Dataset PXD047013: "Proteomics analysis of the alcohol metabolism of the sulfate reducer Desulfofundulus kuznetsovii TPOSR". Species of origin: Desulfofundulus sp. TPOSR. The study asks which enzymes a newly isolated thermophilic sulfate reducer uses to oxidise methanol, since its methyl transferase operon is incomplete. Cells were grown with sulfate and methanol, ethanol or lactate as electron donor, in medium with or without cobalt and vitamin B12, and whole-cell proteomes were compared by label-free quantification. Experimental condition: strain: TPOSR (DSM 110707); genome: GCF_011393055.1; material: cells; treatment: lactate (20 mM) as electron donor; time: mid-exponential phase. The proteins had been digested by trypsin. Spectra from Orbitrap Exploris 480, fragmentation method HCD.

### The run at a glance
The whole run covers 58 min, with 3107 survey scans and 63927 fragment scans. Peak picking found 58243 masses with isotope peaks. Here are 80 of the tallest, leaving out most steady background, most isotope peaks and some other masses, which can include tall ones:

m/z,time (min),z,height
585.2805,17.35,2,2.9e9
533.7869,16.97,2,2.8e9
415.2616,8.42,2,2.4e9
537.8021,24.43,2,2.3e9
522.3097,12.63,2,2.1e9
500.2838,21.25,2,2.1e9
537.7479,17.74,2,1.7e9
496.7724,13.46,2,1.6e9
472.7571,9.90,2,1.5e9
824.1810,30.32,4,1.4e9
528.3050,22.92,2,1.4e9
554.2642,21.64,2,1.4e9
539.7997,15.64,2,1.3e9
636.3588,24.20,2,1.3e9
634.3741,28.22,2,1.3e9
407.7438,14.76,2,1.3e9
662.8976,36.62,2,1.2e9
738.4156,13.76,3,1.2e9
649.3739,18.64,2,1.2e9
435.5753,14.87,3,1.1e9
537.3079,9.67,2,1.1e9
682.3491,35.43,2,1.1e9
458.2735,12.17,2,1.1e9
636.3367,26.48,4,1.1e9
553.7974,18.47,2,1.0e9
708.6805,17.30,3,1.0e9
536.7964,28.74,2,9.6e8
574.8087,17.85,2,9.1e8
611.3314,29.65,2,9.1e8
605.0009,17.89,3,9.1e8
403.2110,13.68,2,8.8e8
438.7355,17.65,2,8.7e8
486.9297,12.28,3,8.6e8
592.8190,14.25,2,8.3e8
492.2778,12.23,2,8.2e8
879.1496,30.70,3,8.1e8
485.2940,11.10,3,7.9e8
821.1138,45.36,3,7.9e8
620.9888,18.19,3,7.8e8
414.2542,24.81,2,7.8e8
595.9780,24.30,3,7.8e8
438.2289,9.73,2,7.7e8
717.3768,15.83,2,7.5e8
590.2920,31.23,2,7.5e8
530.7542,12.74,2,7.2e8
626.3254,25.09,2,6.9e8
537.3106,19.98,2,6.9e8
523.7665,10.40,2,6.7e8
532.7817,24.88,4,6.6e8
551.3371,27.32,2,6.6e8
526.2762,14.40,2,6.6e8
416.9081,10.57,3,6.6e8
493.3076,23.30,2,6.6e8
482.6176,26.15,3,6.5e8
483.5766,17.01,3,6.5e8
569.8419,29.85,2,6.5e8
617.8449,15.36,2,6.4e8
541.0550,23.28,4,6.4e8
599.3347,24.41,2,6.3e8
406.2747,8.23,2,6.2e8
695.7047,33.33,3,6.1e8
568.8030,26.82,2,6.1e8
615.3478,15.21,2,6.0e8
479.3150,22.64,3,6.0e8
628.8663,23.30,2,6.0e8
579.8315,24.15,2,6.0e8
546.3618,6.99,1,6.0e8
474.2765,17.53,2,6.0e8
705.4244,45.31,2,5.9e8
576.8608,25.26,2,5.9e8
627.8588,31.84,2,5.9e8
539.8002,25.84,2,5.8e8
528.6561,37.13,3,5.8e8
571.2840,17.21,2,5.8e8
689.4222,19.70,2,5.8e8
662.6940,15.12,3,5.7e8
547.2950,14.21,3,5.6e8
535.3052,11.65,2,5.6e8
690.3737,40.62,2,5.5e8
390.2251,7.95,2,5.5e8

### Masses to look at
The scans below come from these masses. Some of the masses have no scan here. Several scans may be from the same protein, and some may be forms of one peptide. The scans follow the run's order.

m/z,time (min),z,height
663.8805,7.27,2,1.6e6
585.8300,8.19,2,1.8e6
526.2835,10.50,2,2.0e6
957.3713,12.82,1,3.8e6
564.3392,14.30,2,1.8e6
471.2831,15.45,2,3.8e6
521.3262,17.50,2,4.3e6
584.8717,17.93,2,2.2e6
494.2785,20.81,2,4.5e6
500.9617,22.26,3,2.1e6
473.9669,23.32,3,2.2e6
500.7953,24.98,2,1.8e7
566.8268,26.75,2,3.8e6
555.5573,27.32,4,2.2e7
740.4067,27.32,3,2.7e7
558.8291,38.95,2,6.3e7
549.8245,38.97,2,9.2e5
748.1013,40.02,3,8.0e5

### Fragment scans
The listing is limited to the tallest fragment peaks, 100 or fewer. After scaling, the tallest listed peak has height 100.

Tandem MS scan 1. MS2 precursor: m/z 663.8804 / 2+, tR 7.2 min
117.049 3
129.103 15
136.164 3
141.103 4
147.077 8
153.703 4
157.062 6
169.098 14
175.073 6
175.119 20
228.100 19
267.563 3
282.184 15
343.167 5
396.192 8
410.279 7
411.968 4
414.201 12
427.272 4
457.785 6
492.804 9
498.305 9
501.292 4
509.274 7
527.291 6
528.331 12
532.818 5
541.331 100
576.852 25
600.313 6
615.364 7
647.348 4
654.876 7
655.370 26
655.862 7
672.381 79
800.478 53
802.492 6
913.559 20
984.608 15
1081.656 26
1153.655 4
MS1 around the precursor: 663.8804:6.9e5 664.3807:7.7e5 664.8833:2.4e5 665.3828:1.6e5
Peptide candidates:
#1 SSAPALKGSPQKR - very high
Source protein: Small ribosomal subunit protein uS12 (rpsL, A0A1M6LZD3, Desulfofundulus thermosubterraneus)
Labelled peaks:
- 141.103: AP-CO internal
- 147.077: a2+
- 157.062: b2-H2O+
- 169.098: AP internal
- 175.073: b2+
- 175.119: y1+
- 228.100: b3-H2O+
- 282.184: PAL internal
- 343.167: b4+
- 396.192: b5-H2O+
- 410.279: PALK internal
- 414.201: b5+
- 492.804: y9++
- 509.274: b6-H2O+
- 527.291: b6+
- 528.331: y4+
- 532.818: y10-NH3++
- 541.331: y10++
- 576.852: y11++
- 615.364: y5+
- 654.876: p-H2O++
- 655.370: b7+
- 672.381: y6+
- 800.478: y7+
- 913.559: y8+
- 984.608: y9+
- 1081.656: y10+

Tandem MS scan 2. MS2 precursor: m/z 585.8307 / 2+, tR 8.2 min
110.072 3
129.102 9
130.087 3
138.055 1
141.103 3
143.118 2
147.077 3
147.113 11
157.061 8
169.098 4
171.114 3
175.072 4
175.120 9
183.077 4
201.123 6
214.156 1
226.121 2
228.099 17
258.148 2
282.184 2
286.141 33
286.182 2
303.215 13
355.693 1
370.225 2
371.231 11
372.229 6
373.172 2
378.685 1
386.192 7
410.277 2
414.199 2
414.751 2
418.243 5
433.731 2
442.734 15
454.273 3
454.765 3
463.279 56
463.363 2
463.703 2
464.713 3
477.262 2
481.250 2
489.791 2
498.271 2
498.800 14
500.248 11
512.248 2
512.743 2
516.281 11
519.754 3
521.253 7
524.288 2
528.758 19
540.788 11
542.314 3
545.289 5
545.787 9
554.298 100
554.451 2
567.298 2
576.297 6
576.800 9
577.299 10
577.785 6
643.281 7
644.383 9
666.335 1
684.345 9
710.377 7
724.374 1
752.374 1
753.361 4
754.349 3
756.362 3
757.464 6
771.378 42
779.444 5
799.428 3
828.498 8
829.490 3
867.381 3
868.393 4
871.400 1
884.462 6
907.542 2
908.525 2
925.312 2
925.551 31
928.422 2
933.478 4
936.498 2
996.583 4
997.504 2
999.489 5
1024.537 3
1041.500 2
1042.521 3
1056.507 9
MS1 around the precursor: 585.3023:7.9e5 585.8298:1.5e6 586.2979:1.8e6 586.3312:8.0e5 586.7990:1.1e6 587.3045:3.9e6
Relative to scan 1, the neutral mass is about 156.10 Da lighter. The peaks in common include that scan's b2+ and b5+. Shifted by that mass: that scan's y4+ to 372.229 (y3+ here), y6+ to 516.281 (y5+ here), y7+ to 644.383 (y6+ here), y8+ to 757.464 (y7+ here), y9+ to 828.498 (y8+ here).
Peptide candidates:
#1 SSAPALKGSPQK - very high
Source protein: Small ribosomal subunit protein uS12 (rpsL, A0A1M6LZD3, Desulfofundulus thermosubterraneus)
Labelled peaks:
- 129.102: y1-H2O+
- 130.087: y1-NH3+
- 147.077: a2+
- 147.113: y1+
- 157.061: b2-H2O+
- 175.072: b2+
- 228.099: b3-H2O+
- 258.148: y2-NH3+
- 282.184: PAL internal
- 370.225: y7-H2O++
- 372.229: y3+
- 410.277: PALK internal
- 414.199: b5+
- 414.751: y8++
- 454.273: y9-H2O++
- 454.765: y9-NH3++
- 463.279: y9++
- 489.791: y10-H2O++
- 498.271: y5-H2O+
- 498.800: y10++
- 516.281: y5+
- 542.314: y11++
- 644.383: y6+
- 757.464: y7+
- 799.428: b9+
- 828.498: y8+
- 907.542: y9-H2O+
- 908.525: y9-NH3+
- 925.551: y9+
- 996.583: y10+
- 1024.537: b11+
Apparently also in the isolation window: LGDISEHDRK (2+), giving b2+ 171.114, b3+ 286.141, y2+ 303.215, y3+ 418.243, y5+ 684.345, y6+ 771.378, y7+ 884.462, y8+ 999.489, y9+ 1056.507

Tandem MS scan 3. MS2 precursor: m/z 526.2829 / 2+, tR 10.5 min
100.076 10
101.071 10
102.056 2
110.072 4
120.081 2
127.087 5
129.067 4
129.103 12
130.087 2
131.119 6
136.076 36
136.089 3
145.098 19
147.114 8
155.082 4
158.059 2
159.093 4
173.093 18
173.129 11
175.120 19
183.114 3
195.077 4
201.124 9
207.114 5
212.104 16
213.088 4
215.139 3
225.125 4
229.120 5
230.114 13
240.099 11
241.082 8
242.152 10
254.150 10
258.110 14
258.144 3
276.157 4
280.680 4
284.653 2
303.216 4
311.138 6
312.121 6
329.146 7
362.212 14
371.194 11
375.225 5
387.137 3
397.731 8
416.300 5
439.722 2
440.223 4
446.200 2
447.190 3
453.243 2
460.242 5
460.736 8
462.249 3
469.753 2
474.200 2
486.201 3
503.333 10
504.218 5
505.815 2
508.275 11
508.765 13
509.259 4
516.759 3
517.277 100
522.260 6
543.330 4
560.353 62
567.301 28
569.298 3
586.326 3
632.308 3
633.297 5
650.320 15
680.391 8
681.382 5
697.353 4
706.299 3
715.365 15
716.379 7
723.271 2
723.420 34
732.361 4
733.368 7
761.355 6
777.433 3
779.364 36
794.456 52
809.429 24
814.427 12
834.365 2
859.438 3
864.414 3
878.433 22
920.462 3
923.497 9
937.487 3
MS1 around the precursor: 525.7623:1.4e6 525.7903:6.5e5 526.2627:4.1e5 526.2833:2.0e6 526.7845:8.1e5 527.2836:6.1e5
Peptide candidates:
#1 QEAYGSLKR - very high
Source protein: DNA recombination protein RmuC (SAMN02745219_02356, A0A1M6IJX5, Desulfofundulus thermosubterraneus)
Labelled peaks:
- 101.071: a1+
- 102.056: E immonium
- 136.076: Y immonium
- 173.129: SL-CO internal
- 175.120: y1+
- 183.114: SL-H2O internal
- 201.124: SL internal
- 230.114: a2+
- 240.099: b2-H2O+
- 241.082: b2-NH3+
- 258.110: b2+
- 258.144: GSL internal
- 280.680: y5++
- 303.216: y2+
- 311.138: b3-H2O+
- 312.121: b3-NH3+
- 329.146: b3+
- 362.212: y6++
- 397.731: y7++
- 416.300: y3+
- 453.243: y8-H2O++
- 462.249: y8++
- 474.200: b4-H2O+
- 503.333: y4+
- 517.277: p-H2O++
- 543.330: y5-NH3+
- 560.353: y5+
- 723.420: y6+
- 777.433: y7-NH3+
- 794.456: y7+
- 859.438: b8-H2O+
- 923.497: y8+
Apparently also in the isolation window: ATVEQM[+15.9949]VEK (2+), giving y1+ 147.114, b2+ 173.093, y2+ 276.157, y3+ 375.225, y4+ 522.260, y5+ 650.320, y6+ 779.364, y7+ 878.433

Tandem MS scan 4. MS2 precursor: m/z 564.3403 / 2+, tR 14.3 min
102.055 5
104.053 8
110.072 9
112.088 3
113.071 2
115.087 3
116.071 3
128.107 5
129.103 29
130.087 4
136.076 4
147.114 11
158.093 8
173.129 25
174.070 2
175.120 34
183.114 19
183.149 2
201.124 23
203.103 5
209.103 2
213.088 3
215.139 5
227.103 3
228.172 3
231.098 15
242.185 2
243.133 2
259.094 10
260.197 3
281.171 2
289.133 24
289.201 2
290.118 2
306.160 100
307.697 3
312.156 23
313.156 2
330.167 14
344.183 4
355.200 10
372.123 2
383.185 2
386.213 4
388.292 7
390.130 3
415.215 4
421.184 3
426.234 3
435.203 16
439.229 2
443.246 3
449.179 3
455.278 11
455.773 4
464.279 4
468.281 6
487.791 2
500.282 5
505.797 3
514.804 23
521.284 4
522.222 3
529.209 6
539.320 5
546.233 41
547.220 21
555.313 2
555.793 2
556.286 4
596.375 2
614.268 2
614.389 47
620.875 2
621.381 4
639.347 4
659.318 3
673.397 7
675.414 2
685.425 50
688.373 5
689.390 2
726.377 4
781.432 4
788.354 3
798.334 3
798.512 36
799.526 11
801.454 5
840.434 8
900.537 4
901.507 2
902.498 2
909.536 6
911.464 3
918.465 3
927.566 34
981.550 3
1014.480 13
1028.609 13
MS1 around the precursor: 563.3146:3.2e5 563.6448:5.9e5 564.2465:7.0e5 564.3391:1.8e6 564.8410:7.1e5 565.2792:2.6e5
Peptide candidates:
#1 VTEIAPEKLK - very high
Source protein: YkgJ family cysteine cluster protein (SAMN02745219_00242, A0A1M6AQW7, Desulfofundulus thermosubterraneus)
Labelled peaks:
- 102.055: E immonium
- 129.103: y1-H2O+
- 130.087: y1-NH3+
- 147.114: y1+
- 173.129: a2+
- 183.114: b2-H2O+
- 201.124: b2+
- 203.103: TE-CO internal
- 213.088: TE-H2O internal
- 215.139: EI-CO internal
- 227.103: PE internal
- 231.098: TE internal
- 242.185: y2-H2O+
- 243.133: EI internal
- 260.197: y2+
- 307.697: y5++
- 312.156: b3-H2O+
- 330.167: b3+
- 344.183: TEI internal
- 355.200: PEK internal
- 388.292: y3+
- 426.234: b8-NH3++
- 443.246: b4+
- 455.278: y8-H2O++
- 455.773: y8-NH3++
- 464.279: y8++
- 468.281: PEKL internal
- 505.797: y9-H2O++
- 514.804: y9++
- 596.375: y5-H2O+
- 614.389: y5+
- 685.425: y6+
- 798.512: y7+
- 909.536: y8-H2O+
- 927.566: y8+
- 981.550: b9+
- 1028.609: y9+

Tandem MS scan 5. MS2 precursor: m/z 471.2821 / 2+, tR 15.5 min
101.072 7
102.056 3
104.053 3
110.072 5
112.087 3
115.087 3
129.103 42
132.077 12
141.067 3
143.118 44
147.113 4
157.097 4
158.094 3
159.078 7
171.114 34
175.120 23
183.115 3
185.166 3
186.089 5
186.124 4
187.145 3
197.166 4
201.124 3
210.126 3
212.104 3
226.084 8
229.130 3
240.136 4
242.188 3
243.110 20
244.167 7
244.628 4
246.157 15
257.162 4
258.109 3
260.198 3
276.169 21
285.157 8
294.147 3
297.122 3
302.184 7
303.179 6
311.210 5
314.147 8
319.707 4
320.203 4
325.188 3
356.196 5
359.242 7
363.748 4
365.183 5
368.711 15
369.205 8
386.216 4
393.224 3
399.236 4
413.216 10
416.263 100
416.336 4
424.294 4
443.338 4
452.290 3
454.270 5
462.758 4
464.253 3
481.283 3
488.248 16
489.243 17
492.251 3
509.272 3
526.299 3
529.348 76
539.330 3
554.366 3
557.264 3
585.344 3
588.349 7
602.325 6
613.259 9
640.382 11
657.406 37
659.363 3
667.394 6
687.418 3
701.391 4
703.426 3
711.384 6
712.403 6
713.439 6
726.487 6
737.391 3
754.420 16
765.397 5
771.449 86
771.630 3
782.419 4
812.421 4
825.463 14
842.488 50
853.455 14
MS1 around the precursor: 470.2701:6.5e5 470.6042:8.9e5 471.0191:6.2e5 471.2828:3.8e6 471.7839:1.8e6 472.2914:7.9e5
Peptide candidates:
#1 VANQLGIAR - very high
Source protein: PAS domain S-box-containing protein (SAMN02745219_00672, A0A1M6CGG3, Desulfofundulus thermosubterraneus)
Labelled peaks:
- 101.072: Q immonium
- 112.087: R-NH3 immonium
- 143.118: a2+
- 158.094: y1-NH3+
- 171.114: b2+
- 175.120: y1+
- 186.089: AN internal
- 229.130: y2-NH3+
- 243.110: NQ internal
- 246.157: y2+
- 257.162: a3+
- 285.157: b3+
- 314.147: ANQ internal
- 356.196: NQL internal
- 359.242: y3+
- 399.236: y4-NH3+
- 413.216: b4+
- 416.263: y4+
- 509.272: b5-NH3+
- 526.299: b5+
- 529.348: y5+
- 640.382: y6-NH3+
- 657.406: y6+
- 754.420: y7-NH3+
- 771.449: y7+
- 825.463: y8-NH3+
- 842.488: y8+

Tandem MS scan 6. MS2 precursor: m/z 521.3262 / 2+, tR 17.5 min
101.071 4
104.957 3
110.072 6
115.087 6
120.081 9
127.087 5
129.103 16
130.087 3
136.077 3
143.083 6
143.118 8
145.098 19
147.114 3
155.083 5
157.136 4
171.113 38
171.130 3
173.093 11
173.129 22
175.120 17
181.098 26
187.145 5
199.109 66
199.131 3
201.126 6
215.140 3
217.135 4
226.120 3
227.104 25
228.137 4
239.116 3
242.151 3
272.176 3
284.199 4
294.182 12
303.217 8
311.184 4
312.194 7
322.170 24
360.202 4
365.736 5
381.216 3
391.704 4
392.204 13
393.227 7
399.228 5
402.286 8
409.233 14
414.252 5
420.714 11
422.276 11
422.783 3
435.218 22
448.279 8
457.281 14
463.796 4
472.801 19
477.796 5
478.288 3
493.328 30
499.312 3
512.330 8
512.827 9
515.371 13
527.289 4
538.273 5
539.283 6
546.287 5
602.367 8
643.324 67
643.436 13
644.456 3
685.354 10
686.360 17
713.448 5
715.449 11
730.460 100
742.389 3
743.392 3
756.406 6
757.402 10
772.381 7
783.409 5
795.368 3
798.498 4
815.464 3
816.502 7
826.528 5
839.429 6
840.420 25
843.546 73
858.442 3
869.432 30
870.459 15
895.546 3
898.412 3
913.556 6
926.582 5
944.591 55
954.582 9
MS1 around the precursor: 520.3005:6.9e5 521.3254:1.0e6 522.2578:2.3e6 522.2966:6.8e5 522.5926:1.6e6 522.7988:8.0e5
Peptide candidates:
#1 PTISQLVRK - very high
Source protein: Small ribosomal subunit protein uS12 (rpsL, A0A1M6LZD3, Desulfofundulus thermosubterraneus)
Labelled peaks:
- 101.071: Q immonium
- 129.103: y1-H2O+
- 130.087: y1-NH3+
- 147.114: y1+
- 171.113: a2+
- 173.129: IS-CO internal
- 181.098: b2-H2O+
- 187.145: TI-CO internal
- 199.109: b2+
- 201.126: IS internal
- 215.140: TI internal
- 242.151: QL internal
- 284.199: a3+
- 294.182: b3-H2O+
- 303.217: y2+
- 312.194: b3+
- 365.736: y6++
- 381.216: b4-H2O+
- 399.228: b4+
- 402.286: y3+
- 422.276: y7++
- 448.279: b8++
- 463.796: y8-H2O++
- 472.801: y8++
- 512.330: p-H2O++
- 512.827: p-H2O++ isotope
- 515.371: y4+
- 527.289: b5+
- 643.436: y5+
- 713.448: y6-NH3+
- 730.460: y6+
- 826.528: y7-NH3+
- 843.546: y7+
- 895.546: b8+
- 926.582: y8-H2O+
- 944.591: y8+

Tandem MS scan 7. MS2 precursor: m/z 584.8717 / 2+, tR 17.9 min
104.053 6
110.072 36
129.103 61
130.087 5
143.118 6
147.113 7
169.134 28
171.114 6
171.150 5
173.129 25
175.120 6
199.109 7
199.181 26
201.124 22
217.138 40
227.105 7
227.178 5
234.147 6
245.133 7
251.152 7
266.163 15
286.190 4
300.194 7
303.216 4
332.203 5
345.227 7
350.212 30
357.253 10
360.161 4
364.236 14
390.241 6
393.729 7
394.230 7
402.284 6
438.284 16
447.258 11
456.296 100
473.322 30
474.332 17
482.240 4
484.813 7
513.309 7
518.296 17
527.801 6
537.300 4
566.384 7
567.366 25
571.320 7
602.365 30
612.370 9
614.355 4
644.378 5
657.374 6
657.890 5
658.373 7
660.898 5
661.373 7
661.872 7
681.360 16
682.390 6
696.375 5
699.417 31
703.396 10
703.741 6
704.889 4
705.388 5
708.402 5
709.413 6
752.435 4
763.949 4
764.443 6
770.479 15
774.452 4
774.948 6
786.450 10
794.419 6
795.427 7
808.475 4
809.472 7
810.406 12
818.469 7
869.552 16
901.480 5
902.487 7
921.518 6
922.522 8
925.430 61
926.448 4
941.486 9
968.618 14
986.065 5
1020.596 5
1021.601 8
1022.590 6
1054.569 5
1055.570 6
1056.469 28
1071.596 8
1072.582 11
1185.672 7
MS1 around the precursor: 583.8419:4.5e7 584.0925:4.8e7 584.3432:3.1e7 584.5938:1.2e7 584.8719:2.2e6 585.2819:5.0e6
Peptide candidates:
#1 TVVVDAKVPLK - high
Source protein: DNA recombination protein RmuC (SAMN02745219_02356, A0A1M6IJX5, Desulfofundulus thermosubterraneus)
Labelled peaks:
- 129.103: y1-H2O+
- 130.087: y1-NH3+
- 147.113: y1+
- 173.129: a2+
- 201.124: b2+
- 300.194: b3+
- 357.253: y3+
- 484.813: y9++
- 770.479: y7+
- 869.552: y8+
- 968.618: y9+
Apparently also in the isolation window: ILHKTDVGGVKIGLDSPEAVRK (4+), giving b2+ 227.178, y2+ 303.216, b3+ 364.236, y3+ 402.284, y4+ 473.322, y5+ 602.365, y6+ 699.417, y7+ 786.450, y8+ 901.480, b9+ 921.518, b10+ 1020.596

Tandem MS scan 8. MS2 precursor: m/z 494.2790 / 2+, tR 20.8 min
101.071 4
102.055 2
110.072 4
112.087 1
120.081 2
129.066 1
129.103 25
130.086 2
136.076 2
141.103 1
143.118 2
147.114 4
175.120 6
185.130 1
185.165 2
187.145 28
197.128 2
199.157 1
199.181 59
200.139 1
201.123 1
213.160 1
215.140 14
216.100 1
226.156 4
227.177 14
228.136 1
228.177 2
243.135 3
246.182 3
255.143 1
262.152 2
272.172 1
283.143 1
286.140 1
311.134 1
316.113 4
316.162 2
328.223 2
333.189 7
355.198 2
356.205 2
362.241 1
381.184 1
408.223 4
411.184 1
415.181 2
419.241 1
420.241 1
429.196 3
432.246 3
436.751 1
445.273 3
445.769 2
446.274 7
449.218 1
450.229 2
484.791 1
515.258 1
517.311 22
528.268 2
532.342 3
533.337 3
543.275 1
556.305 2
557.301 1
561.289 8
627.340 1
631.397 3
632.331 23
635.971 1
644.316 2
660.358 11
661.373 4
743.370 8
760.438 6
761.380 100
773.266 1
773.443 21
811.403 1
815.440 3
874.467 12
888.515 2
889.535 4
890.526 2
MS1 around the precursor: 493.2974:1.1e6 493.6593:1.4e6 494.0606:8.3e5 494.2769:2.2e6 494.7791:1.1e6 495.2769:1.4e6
Peptide candidates:
#1 LIEDALASR - very high
Source protein: DNA recombination protein RmuC (SAMN02745219_02356, A0A1M6IJX5, Desulfofundulus thermosubterraneus)
Labelled peaks:
- 102.055: E immonium
- 112.087: R-NH3 immonium
- 175.120: y1+
- 185.130: AL internal
- 199.181: a2+
- 215.140: IE-CO internal
- 227.177: b2+
- 243.135: IE internal
- 262.152: y2+
- 316.113: EDA internal
- 316.162: y3-NH3+
- 328.223: a3+
- 333.189: y3+
- 429.196: IEDA internal
- 446.274: y4+
- 517.311: y5+
- 743.370: y7-H2O+
- 761.380: y7+
- 874.467: y8+

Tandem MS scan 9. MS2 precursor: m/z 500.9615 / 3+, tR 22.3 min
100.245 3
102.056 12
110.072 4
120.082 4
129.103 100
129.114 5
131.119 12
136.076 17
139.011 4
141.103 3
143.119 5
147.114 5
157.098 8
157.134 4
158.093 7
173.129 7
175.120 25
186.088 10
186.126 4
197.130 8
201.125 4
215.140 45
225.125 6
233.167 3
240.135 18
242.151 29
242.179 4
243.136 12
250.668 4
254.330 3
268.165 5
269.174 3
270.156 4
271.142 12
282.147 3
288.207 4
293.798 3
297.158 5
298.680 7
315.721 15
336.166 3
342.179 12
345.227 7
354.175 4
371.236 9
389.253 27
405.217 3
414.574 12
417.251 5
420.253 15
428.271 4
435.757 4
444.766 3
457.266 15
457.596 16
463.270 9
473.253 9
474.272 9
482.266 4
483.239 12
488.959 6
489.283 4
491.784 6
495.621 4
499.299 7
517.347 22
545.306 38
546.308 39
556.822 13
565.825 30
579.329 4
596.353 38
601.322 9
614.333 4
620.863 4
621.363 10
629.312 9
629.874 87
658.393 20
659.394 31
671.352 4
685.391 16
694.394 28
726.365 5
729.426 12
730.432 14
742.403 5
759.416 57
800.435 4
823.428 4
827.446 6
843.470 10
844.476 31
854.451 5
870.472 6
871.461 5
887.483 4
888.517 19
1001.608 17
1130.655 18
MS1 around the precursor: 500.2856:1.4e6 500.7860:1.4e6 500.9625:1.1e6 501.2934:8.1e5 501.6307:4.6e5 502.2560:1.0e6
Peptide candidates:
#1 LEKELEELK[+14.0157]TVR - very low
#2 LEKELEELKTVR[+14.0157] - very low
Too few site-determining ions to place the modification firmly.
Source protein: Transcription elongation factor GreA (greA, A0A1M6JXJ7, Desulfofundulus thermosubterraneus), if the peptide is right
Labelled peaks, assuming the first:
- 102.056: E immonium
- 129.114: R immonium
- 158.093: y1-NH3+
- 175.120: y1+
- 215.140: a2+
- 225.125: b2-H2O+
- 243.136: b2+
- 250.668: y4-NH3++
- 315.721: y5++
- 371.236: b3+
- 420.253: y10+++
- 435.757: y7-H2O++
- 444.766: y7++
- 463.270: y11+++
- 482.266: b4-H2O+
- 483.239: b4-NH3+
- 517.347: y4+
- 556.822: y9-H2O++
- 565.825: y9++
- 620.863: y10-H2O++
- 621.363: y10-NH3++
- 629.874: y10++
- 685.391: y11-H2O++
- 694.394: y11++
- 742.403: b6+
- 871.461: b7+
- 888.517: y7+
- 1001.608: y8+
- 1130.655: y9+

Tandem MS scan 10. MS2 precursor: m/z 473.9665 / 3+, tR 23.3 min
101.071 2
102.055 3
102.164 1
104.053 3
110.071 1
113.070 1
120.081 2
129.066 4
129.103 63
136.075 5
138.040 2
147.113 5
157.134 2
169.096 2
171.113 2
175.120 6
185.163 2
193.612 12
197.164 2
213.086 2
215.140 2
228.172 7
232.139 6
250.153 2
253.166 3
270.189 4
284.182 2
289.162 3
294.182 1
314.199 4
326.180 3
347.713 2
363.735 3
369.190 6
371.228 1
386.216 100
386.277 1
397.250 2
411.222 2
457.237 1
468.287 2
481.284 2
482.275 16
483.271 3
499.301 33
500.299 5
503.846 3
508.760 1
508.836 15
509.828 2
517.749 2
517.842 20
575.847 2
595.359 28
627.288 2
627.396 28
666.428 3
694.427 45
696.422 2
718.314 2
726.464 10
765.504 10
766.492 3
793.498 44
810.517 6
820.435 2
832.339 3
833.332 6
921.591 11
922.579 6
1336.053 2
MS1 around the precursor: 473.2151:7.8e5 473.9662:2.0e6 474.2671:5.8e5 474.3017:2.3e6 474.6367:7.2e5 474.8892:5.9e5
Peptide candidates:
#1 LRPDLVVKLPGGR - very high
Source protein: DNA recombination protein RmuC (SAMN02745219_02356, A0A1M6IJX5, Desulfofundulus thermosubterraneus)
Labelled peaks:
- 175.120: y1+
- 193.612: y4++
- 213.086: PD internal
- 228.172: VK internal
- 232.139: y2+
- 250.153: y5++
- 253.166: b2-NH3+
- 270.189: b2+
- 289.162: y3+
- 314.199: y6++
- 347.713: b6++
- 363.735: y7++
- 369.190: y4-NH3+
- 386.216: y4+
- 397.250: b7++
- 468.287: p-NH3+++
- 482.275: b4+
- 499.301: y5+
- 508.836: b9-H2O++
- 517.842: b9++
- 575.847: y11++
- 595.359: b5+
- 627.396: y6+
- 666.428: a6+
- 694.427: b6+
- 726.464: y7+
- 765.504: a7+
- 793.498: b7+
- 921.591: b8+

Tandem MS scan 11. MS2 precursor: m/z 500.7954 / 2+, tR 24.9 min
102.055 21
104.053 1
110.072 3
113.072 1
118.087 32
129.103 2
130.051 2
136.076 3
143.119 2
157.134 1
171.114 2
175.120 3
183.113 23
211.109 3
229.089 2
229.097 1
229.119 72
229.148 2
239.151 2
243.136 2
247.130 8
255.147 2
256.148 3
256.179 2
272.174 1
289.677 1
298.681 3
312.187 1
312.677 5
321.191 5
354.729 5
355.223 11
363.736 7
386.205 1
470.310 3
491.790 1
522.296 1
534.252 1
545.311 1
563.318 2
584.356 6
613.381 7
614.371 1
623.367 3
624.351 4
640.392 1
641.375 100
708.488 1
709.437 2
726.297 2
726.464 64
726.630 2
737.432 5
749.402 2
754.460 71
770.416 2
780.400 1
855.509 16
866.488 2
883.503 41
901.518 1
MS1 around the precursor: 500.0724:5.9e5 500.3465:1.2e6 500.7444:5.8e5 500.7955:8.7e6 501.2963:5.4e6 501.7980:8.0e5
Peptide candidates:
#1 VRLTNGIEV - very high
Source protein: Small ribosomal subunit protein uS12 (rpsL, A0A1M6LZD3, Desulfofundulus thermosubterraneus)
Labelled peaks:
- 102.055: E immonium
- 118.087: y1+
- 143.119: GI-CO internal
- 171.114: GI internal
- 229.119: y2-H2O+
- 239.151: b2-NH3+
- 243.136: IE internal
- 247.130: y2+
- 256.179: b2+
- 312.187: b6-H2O++
- 312.677: b6-NH3++
- 321.191: b6++
- 386.205: LTNG internal
- 470.310: b4+
- 491.790: p-H2O++
- 584.356: b5+
- 613.381: a6+
- 623.367: b6-H2O+
- 624.351: b6-NH3+
- 641.375: b6+
- 726.464: a7+
- 737.432: b7-NH3+
- 754.460: b7+
- 855.509: a8+
- 883.503: b8+
- 901.518: y8+

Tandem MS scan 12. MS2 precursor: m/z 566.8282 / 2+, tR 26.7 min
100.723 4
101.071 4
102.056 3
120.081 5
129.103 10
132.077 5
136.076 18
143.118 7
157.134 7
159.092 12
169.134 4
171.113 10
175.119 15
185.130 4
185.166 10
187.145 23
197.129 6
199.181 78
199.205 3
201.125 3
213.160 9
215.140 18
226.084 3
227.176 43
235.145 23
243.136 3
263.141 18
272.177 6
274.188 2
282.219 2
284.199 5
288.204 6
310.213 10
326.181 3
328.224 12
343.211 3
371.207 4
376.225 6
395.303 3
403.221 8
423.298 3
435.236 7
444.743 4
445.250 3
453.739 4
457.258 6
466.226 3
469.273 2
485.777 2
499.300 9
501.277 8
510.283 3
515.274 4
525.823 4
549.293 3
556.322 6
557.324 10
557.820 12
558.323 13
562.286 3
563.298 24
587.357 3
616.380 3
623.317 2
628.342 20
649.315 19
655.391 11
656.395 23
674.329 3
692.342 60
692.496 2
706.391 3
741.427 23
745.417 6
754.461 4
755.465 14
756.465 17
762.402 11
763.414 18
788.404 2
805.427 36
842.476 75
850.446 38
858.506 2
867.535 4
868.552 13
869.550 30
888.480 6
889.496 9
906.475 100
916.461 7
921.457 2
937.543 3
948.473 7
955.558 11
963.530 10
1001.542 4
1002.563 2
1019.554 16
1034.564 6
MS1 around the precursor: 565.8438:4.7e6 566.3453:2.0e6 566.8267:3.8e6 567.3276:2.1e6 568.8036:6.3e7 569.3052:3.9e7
Peptide candidates:
#1 ILTLEQM[+15.9949]LR - very high
Source protein: Transcription elongation factor GreA (greA, A0A1M6JXJ7, Desulfofundulus thermosubterraneus)
Labelled peaks:
- 101.071: Q immonium
- 102.056: E immonium
- 175.119: y1+
- 199.181: a2+
- 227.176: b2+
- 288.204: y2+
- 310.213: b3-H2O+
- 328.224: b3+
- 423.298: b4-H2O+
- 435.236: y3+
- 453.739: y7++
- 499.300: y4-CH4SO+
- 501.277: y8-H2O++
- 510.283: y8++
- 557.820: p-H2O++
- 558.323: p-H2O++ isotope
- 563.298: y4+
- 628.342: y5-CH4SO+
- 674.329: y5-H2O+
- 692.342: y5+
- 741.427: y6-CH4SO+
- 788.404: y6-NH3+
- 805.427: y6+
- 842.476: y7-CH4SO+
- 906.475: y7+
- 955.558: y8-CH4SO+
- 1001.542: y8-H2O+
- 1019.554: y8+
Apparently also in the isolation window: VAISGGFVEVR (2+), giving b2+ 171.113, y2+ 274.188, b3+ 284.199, y6+ 706.391, y7+ 763.414, y8+ 850.446, y9+ 963.530, y10+ 1034.564

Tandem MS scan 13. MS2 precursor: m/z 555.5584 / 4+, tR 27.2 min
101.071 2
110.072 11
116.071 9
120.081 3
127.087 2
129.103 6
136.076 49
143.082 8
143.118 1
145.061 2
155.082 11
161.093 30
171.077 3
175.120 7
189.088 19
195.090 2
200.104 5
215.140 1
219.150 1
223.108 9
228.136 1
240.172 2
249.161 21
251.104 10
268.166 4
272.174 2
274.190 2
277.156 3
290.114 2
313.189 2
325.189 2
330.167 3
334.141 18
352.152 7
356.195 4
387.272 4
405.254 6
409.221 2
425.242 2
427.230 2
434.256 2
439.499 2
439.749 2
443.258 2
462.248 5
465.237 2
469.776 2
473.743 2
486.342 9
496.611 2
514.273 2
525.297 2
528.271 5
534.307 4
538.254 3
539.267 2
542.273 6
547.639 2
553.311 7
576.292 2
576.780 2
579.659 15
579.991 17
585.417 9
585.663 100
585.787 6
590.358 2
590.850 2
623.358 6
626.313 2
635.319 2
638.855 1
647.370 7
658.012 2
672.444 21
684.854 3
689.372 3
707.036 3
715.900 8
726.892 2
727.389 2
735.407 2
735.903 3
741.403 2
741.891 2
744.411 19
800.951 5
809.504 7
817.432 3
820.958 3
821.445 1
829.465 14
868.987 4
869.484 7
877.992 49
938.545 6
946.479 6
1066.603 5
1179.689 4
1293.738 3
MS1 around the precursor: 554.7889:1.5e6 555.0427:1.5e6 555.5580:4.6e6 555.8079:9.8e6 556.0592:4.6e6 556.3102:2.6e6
Peptide candidates:
#1 TSYIPGIGHNLQEHSVVLVR - very high
Source protein: Small ribosomal subunit protein uS12 (rpsL, A0A1M6LZD3, Desulfofundulus thermosubterraneus)
Labelled peaks:
- 101.071: Q immonium
- 110.072: H immonium
- 127.087: PG-CO internal
- 136.076: Y immonium
- 155.082: PG internal
- 161.093: a2+
- 171.077: b2-H2O+
- 175.120: y1+
- 189.088: b2+
- 195.090: GH internal
- 223.108: SY-CO internal
- 228.136: NL internal
- 249.161: YI-CO internal
- 251.104: SY internal
- 268.166: IPG internal
- 274.190: y2+
- 277.156: YI internal
- 325.189: PGIG internal
- 334.141: b3-H2O+
- 352.152: b3+
- 356.195: NLQ internal
- 387.272: y3+
- 405.254: y7++
- 462.248: PGIGH internal
- 465.237: b4+
- 469.776: y8++
- 486.342: y4+
- 496.611: y13+++
- 525.297: y9-NH3++
- 534.307: y14+++
- 553.311: y15+++
- 576.292: PGIGHN internal
- 585.417: y5+
- 585.663: y16+++
- 623.358: y17+++
- 638.855: y11-NH3++
- 647.370: y11++
- 672.444: y6+
- 715.900: y12++
- 735.407: y13-H2O++
- 735.903: y13-NH3++
- 744.411: y13++
- 800.951: y14++
- 809.504: y7+
- 820.958: y15-NH3++
- 829.465: y15++
- 868.987: y16-H2O++
- 869.484: y16-NH3++
- 877.992: y16++
- 938.545: y8+
- 1066.603: y9+
- 1179.689: y10+
- 1293.738: y11+

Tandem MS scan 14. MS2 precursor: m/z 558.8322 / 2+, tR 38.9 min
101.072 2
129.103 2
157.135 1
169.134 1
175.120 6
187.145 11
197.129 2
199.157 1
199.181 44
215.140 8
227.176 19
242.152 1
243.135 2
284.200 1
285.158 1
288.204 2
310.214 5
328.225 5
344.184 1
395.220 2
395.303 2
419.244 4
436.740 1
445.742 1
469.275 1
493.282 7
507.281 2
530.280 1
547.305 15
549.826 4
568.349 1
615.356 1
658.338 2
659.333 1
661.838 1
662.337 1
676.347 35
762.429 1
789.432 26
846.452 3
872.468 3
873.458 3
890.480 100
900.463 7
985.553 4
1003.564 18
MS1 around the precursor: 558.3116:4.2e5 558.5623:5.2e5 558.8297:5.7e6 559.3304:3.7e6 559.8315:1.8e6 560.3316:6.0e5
Against scan 12, this peptide measures about 15.99 Da lighter. Shared peaks include scan 12's b2+, b3+, y1+ and y2+. Moved by the same mass: scan 12's y3+ to 419.244, y4+ to 547.305, y5+ to 676.347, y6+ to 789.432, y7+ to 890.480.
Peptide candidates:
#1 ILTLEQMLR - high
Source protein: Transcription elongation factor GreA (greA, A0A1M6JXJ7, Desulfofundulus thermosubterraneus)
Labelled peaks:
- 101.072: Q immonium
- 175.120: y1+
- 187.145: LT-CO internal
- 197.129: LT-H2O internal
- 199.181: a2+
- 215.140: LT internal
- 227.176: b2+
- 243.135: LE internal
- 288.204: y2+
- 310.214: b3-H2O+
- 328.225: b3+
- 344.184: TLE internal
- 395.220: y6++
- 419.244: y3+
- 436.740: y7-H2O++
- 445.742: y7++
- 493.282: y8-H2O++
- 530.280: y4-NH3+
- 547.305: y4+
- 549.826: p-H2O++
- 658.338: y5-H2O+
- 676.347: y5+
- 789.432: y6+
- 872.468: y7-H2O+
- 873.458: y7-NH3+
- 890.480: y7+
- 985.553: y8-H2O+
- 1003.564: y8+

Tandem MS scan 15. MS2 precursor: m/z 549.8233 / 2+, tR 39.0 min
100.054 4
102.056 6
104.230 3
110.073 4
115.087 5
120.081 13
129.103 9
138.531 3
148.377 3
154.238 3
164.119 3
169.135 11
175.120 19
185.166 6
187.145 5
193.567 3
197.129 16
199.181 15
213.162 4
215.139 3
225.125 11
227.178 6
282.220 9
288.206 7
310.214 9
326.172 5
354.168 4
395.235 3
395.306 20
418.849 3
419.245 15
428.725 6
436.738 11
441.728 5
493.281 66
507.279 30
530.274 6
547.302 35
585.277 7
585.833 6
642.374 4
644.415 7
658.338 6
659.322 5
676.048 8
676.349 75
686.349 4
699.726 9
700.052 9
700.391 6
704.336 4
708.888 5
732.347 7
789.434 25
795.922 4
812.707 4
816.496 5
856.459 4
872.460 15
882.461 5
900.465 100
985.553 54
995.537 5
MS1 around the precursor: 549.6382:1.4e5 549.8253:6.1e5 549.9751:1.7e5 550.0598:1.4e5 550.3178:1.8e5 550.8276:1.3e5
Compared with scan 14, this peptide measures about 18.02 Da lighter. The peaks in common include scan 14's b2+, y1+, y2+, y3+, y4+, y5+ and y6+. Moved by the same mass, divided by the ion's charge: that scan's b3+ to 310.214, y7+ to 872.460, y7++ to 436.738, y8+ to 985.553.
Peptide candidates:
#1 ILT[-18.0106]LEQMLR - high
Source protein: Transcription elongation factor GreA (greA, A0A1M6JXJ7, Desulfofundulus thermosubterraneus)
Labelled peaks:
- 102.056: E immonium
- 169.135: LT[-18.0106]-CO internal
- 175.120: y1+
- 197.129: LT[-18.0106] internal
- 199.181: a2+
- 227.178: b2+
- 282.220: a3+
- 288.206: y2+
- 310.214: b3+
- 326.172: T[-18.0106]LE internal
- 419.245: y3+
- 436.738: y7++
- 493.281: y8++
- 530.274: y4-NH3+
- 547.302: y4+
- 658.338: y5-H2O+
- 659.322: y5-NH3+
- 676.349: y5+
- 789.434: y6+
- 872.460: y7+
- 985.553: y8+

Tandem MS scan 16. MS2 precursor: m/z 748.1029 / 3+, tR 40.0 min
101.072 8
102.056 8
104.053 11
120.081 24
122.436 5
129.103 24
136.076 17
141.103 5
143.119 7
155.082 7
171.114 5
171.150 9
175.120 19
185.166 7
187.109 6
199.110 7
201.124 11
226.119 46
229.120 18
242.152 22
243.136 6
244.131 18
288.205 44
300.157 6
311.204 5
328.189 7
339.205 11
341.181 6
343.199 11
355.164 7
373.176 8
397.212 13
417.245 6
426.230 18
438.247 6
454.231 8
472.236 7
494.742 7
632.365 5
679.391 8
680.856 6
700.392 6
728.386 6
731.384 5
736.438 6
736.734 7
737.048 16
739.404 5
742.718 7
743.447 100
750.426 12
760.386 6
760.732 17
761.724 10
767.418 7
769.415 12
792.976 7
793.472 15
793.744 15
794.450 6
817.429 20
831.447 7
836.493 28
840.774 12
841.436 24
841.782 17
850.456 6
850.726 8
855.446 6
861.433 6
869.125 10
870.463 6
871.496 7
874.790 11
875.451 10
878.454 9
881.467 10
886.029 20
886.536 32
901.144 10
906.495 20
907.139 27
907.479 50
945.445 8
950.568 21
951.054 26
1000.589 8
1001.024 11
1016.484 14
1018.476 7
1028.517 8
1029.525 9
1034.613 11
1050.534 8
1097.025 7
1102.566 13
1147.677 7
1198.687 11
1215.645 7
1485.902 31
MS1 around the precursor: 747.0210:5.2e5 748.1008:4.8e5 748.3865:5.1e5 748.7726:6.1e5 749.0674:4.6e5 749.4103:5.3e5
Peptide candidates:
#1 GSVVEVSVPAGLLKYQIVDIR - very high
Source protein: Transcription elongation factor GreA (greA, A0A1M6JXJ7, Desulfofundulus thermosubterraneus)
Labelled peaks:
- 101.072: Q immonium
- 102.056: E immonium
- 136.076: Y immonium
- 175.120: y1+
- 226.119: b3-H2O+
- 242.152: AGL internal
- 243.136: y4-NH3++
- 244.131: b3+
- 288.205: y2+
- 328.189: VVE internal
- 339.205: PAGL internal
- 343.199: b4+
- 454.231: b5-H2O+
- 472.236: b5+
- 739.404: b8-H2O+
- 743.447: y6+
- 750.426: b15++
- 792.976: y14++
- 836.493: y15++
- 886.029: y16++
- 886.536: y16++ isotope
- 906.495: y7+
- 907.479: b10-H2O+
- 950.568: y17++
- 1034.613: y8+
- 1147.677: y9+
- 1485.902: y13+

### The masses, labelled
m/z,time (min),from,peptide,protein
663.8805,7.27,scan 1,SSAPALKGSPQKR,rpsL
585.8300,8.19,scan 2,SSAPALKGSPQK,rpsL
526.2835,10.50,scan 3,QEAYGSLKR,DNA recombination protein RmuC (A0A1M6IJX5)
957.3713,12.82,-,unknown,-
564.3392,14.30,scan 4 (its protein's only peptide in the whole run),VTEIAPEKLK,YkgJ family cysteine cluster protein (A0A1M6AQW7) (rests on one peptide)
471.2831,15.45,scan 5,VANQLGIAR,PAS domain S-box-containing protein (A0A1M6CGG3)
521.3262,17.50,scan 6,PTISQLVRK,rpsL
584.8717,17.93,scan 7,TVVVDAKVPLK,DNA recombination protein RmuC (A0A1M6IJX5)
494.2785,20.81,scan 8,LIEDALASR,DNA recombination protein RmuC (A0A1M6IJX5)
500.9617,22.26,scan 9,LEKELEELK[+14.0157]TVR (only a guess),"greA, if the peptide is right"
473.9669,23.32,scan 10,LRPDLVVKLPGGR,DNA recombination protein RmuC (A0A1M6IJX5)
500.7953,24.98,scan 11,VRLTNGIEV,rpsL
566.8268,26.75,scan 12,ILTLEQM[+15.9949]LR,greA
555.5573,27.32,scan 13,TSYIPGIGHNLQEHSVVLVR,rpsL
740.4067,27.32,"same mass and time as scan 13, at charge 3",TSYIPGIGHNLQEHSVVLVR,rpsL
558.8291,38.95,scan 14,ILTLEQMLR,greA
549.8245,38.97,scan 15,ILT[-18.0106]LEQMLR,greA
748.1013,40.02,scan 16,GSVVEVSVPAGLLKYQIVDIR,greA

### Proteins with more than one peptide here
- Scans 1, 2, 6, 11 and 13: 5 peptides of Small ribosomal subunit protein uS12 (rpsL, A0A1M6LZD3, Desulfofundulus thermosubterraneus). These scans cover residues 2-10, 19-31 and 55-83 of its 124 residues.
- Scans 3, 7, 8 and 10: 4 peptides of DNA recombination protein RmuC (SAMN02745219_02356, A0A1M6IJX5, Desulfofundulus thermosubterraneus). These scans cover residues 174-182, 247-270 and 338-346 of its 458 residues.
- Scans 12, 14, 15 and 16: 2 peptides of Transcription elongation factor GreA (greA, A0A1M6JXJ7, Desulfofundulus thermosubterraneus). These scans cover residues 64-72 and 137-157 of its 157 residues. Scan 9 may belong here too.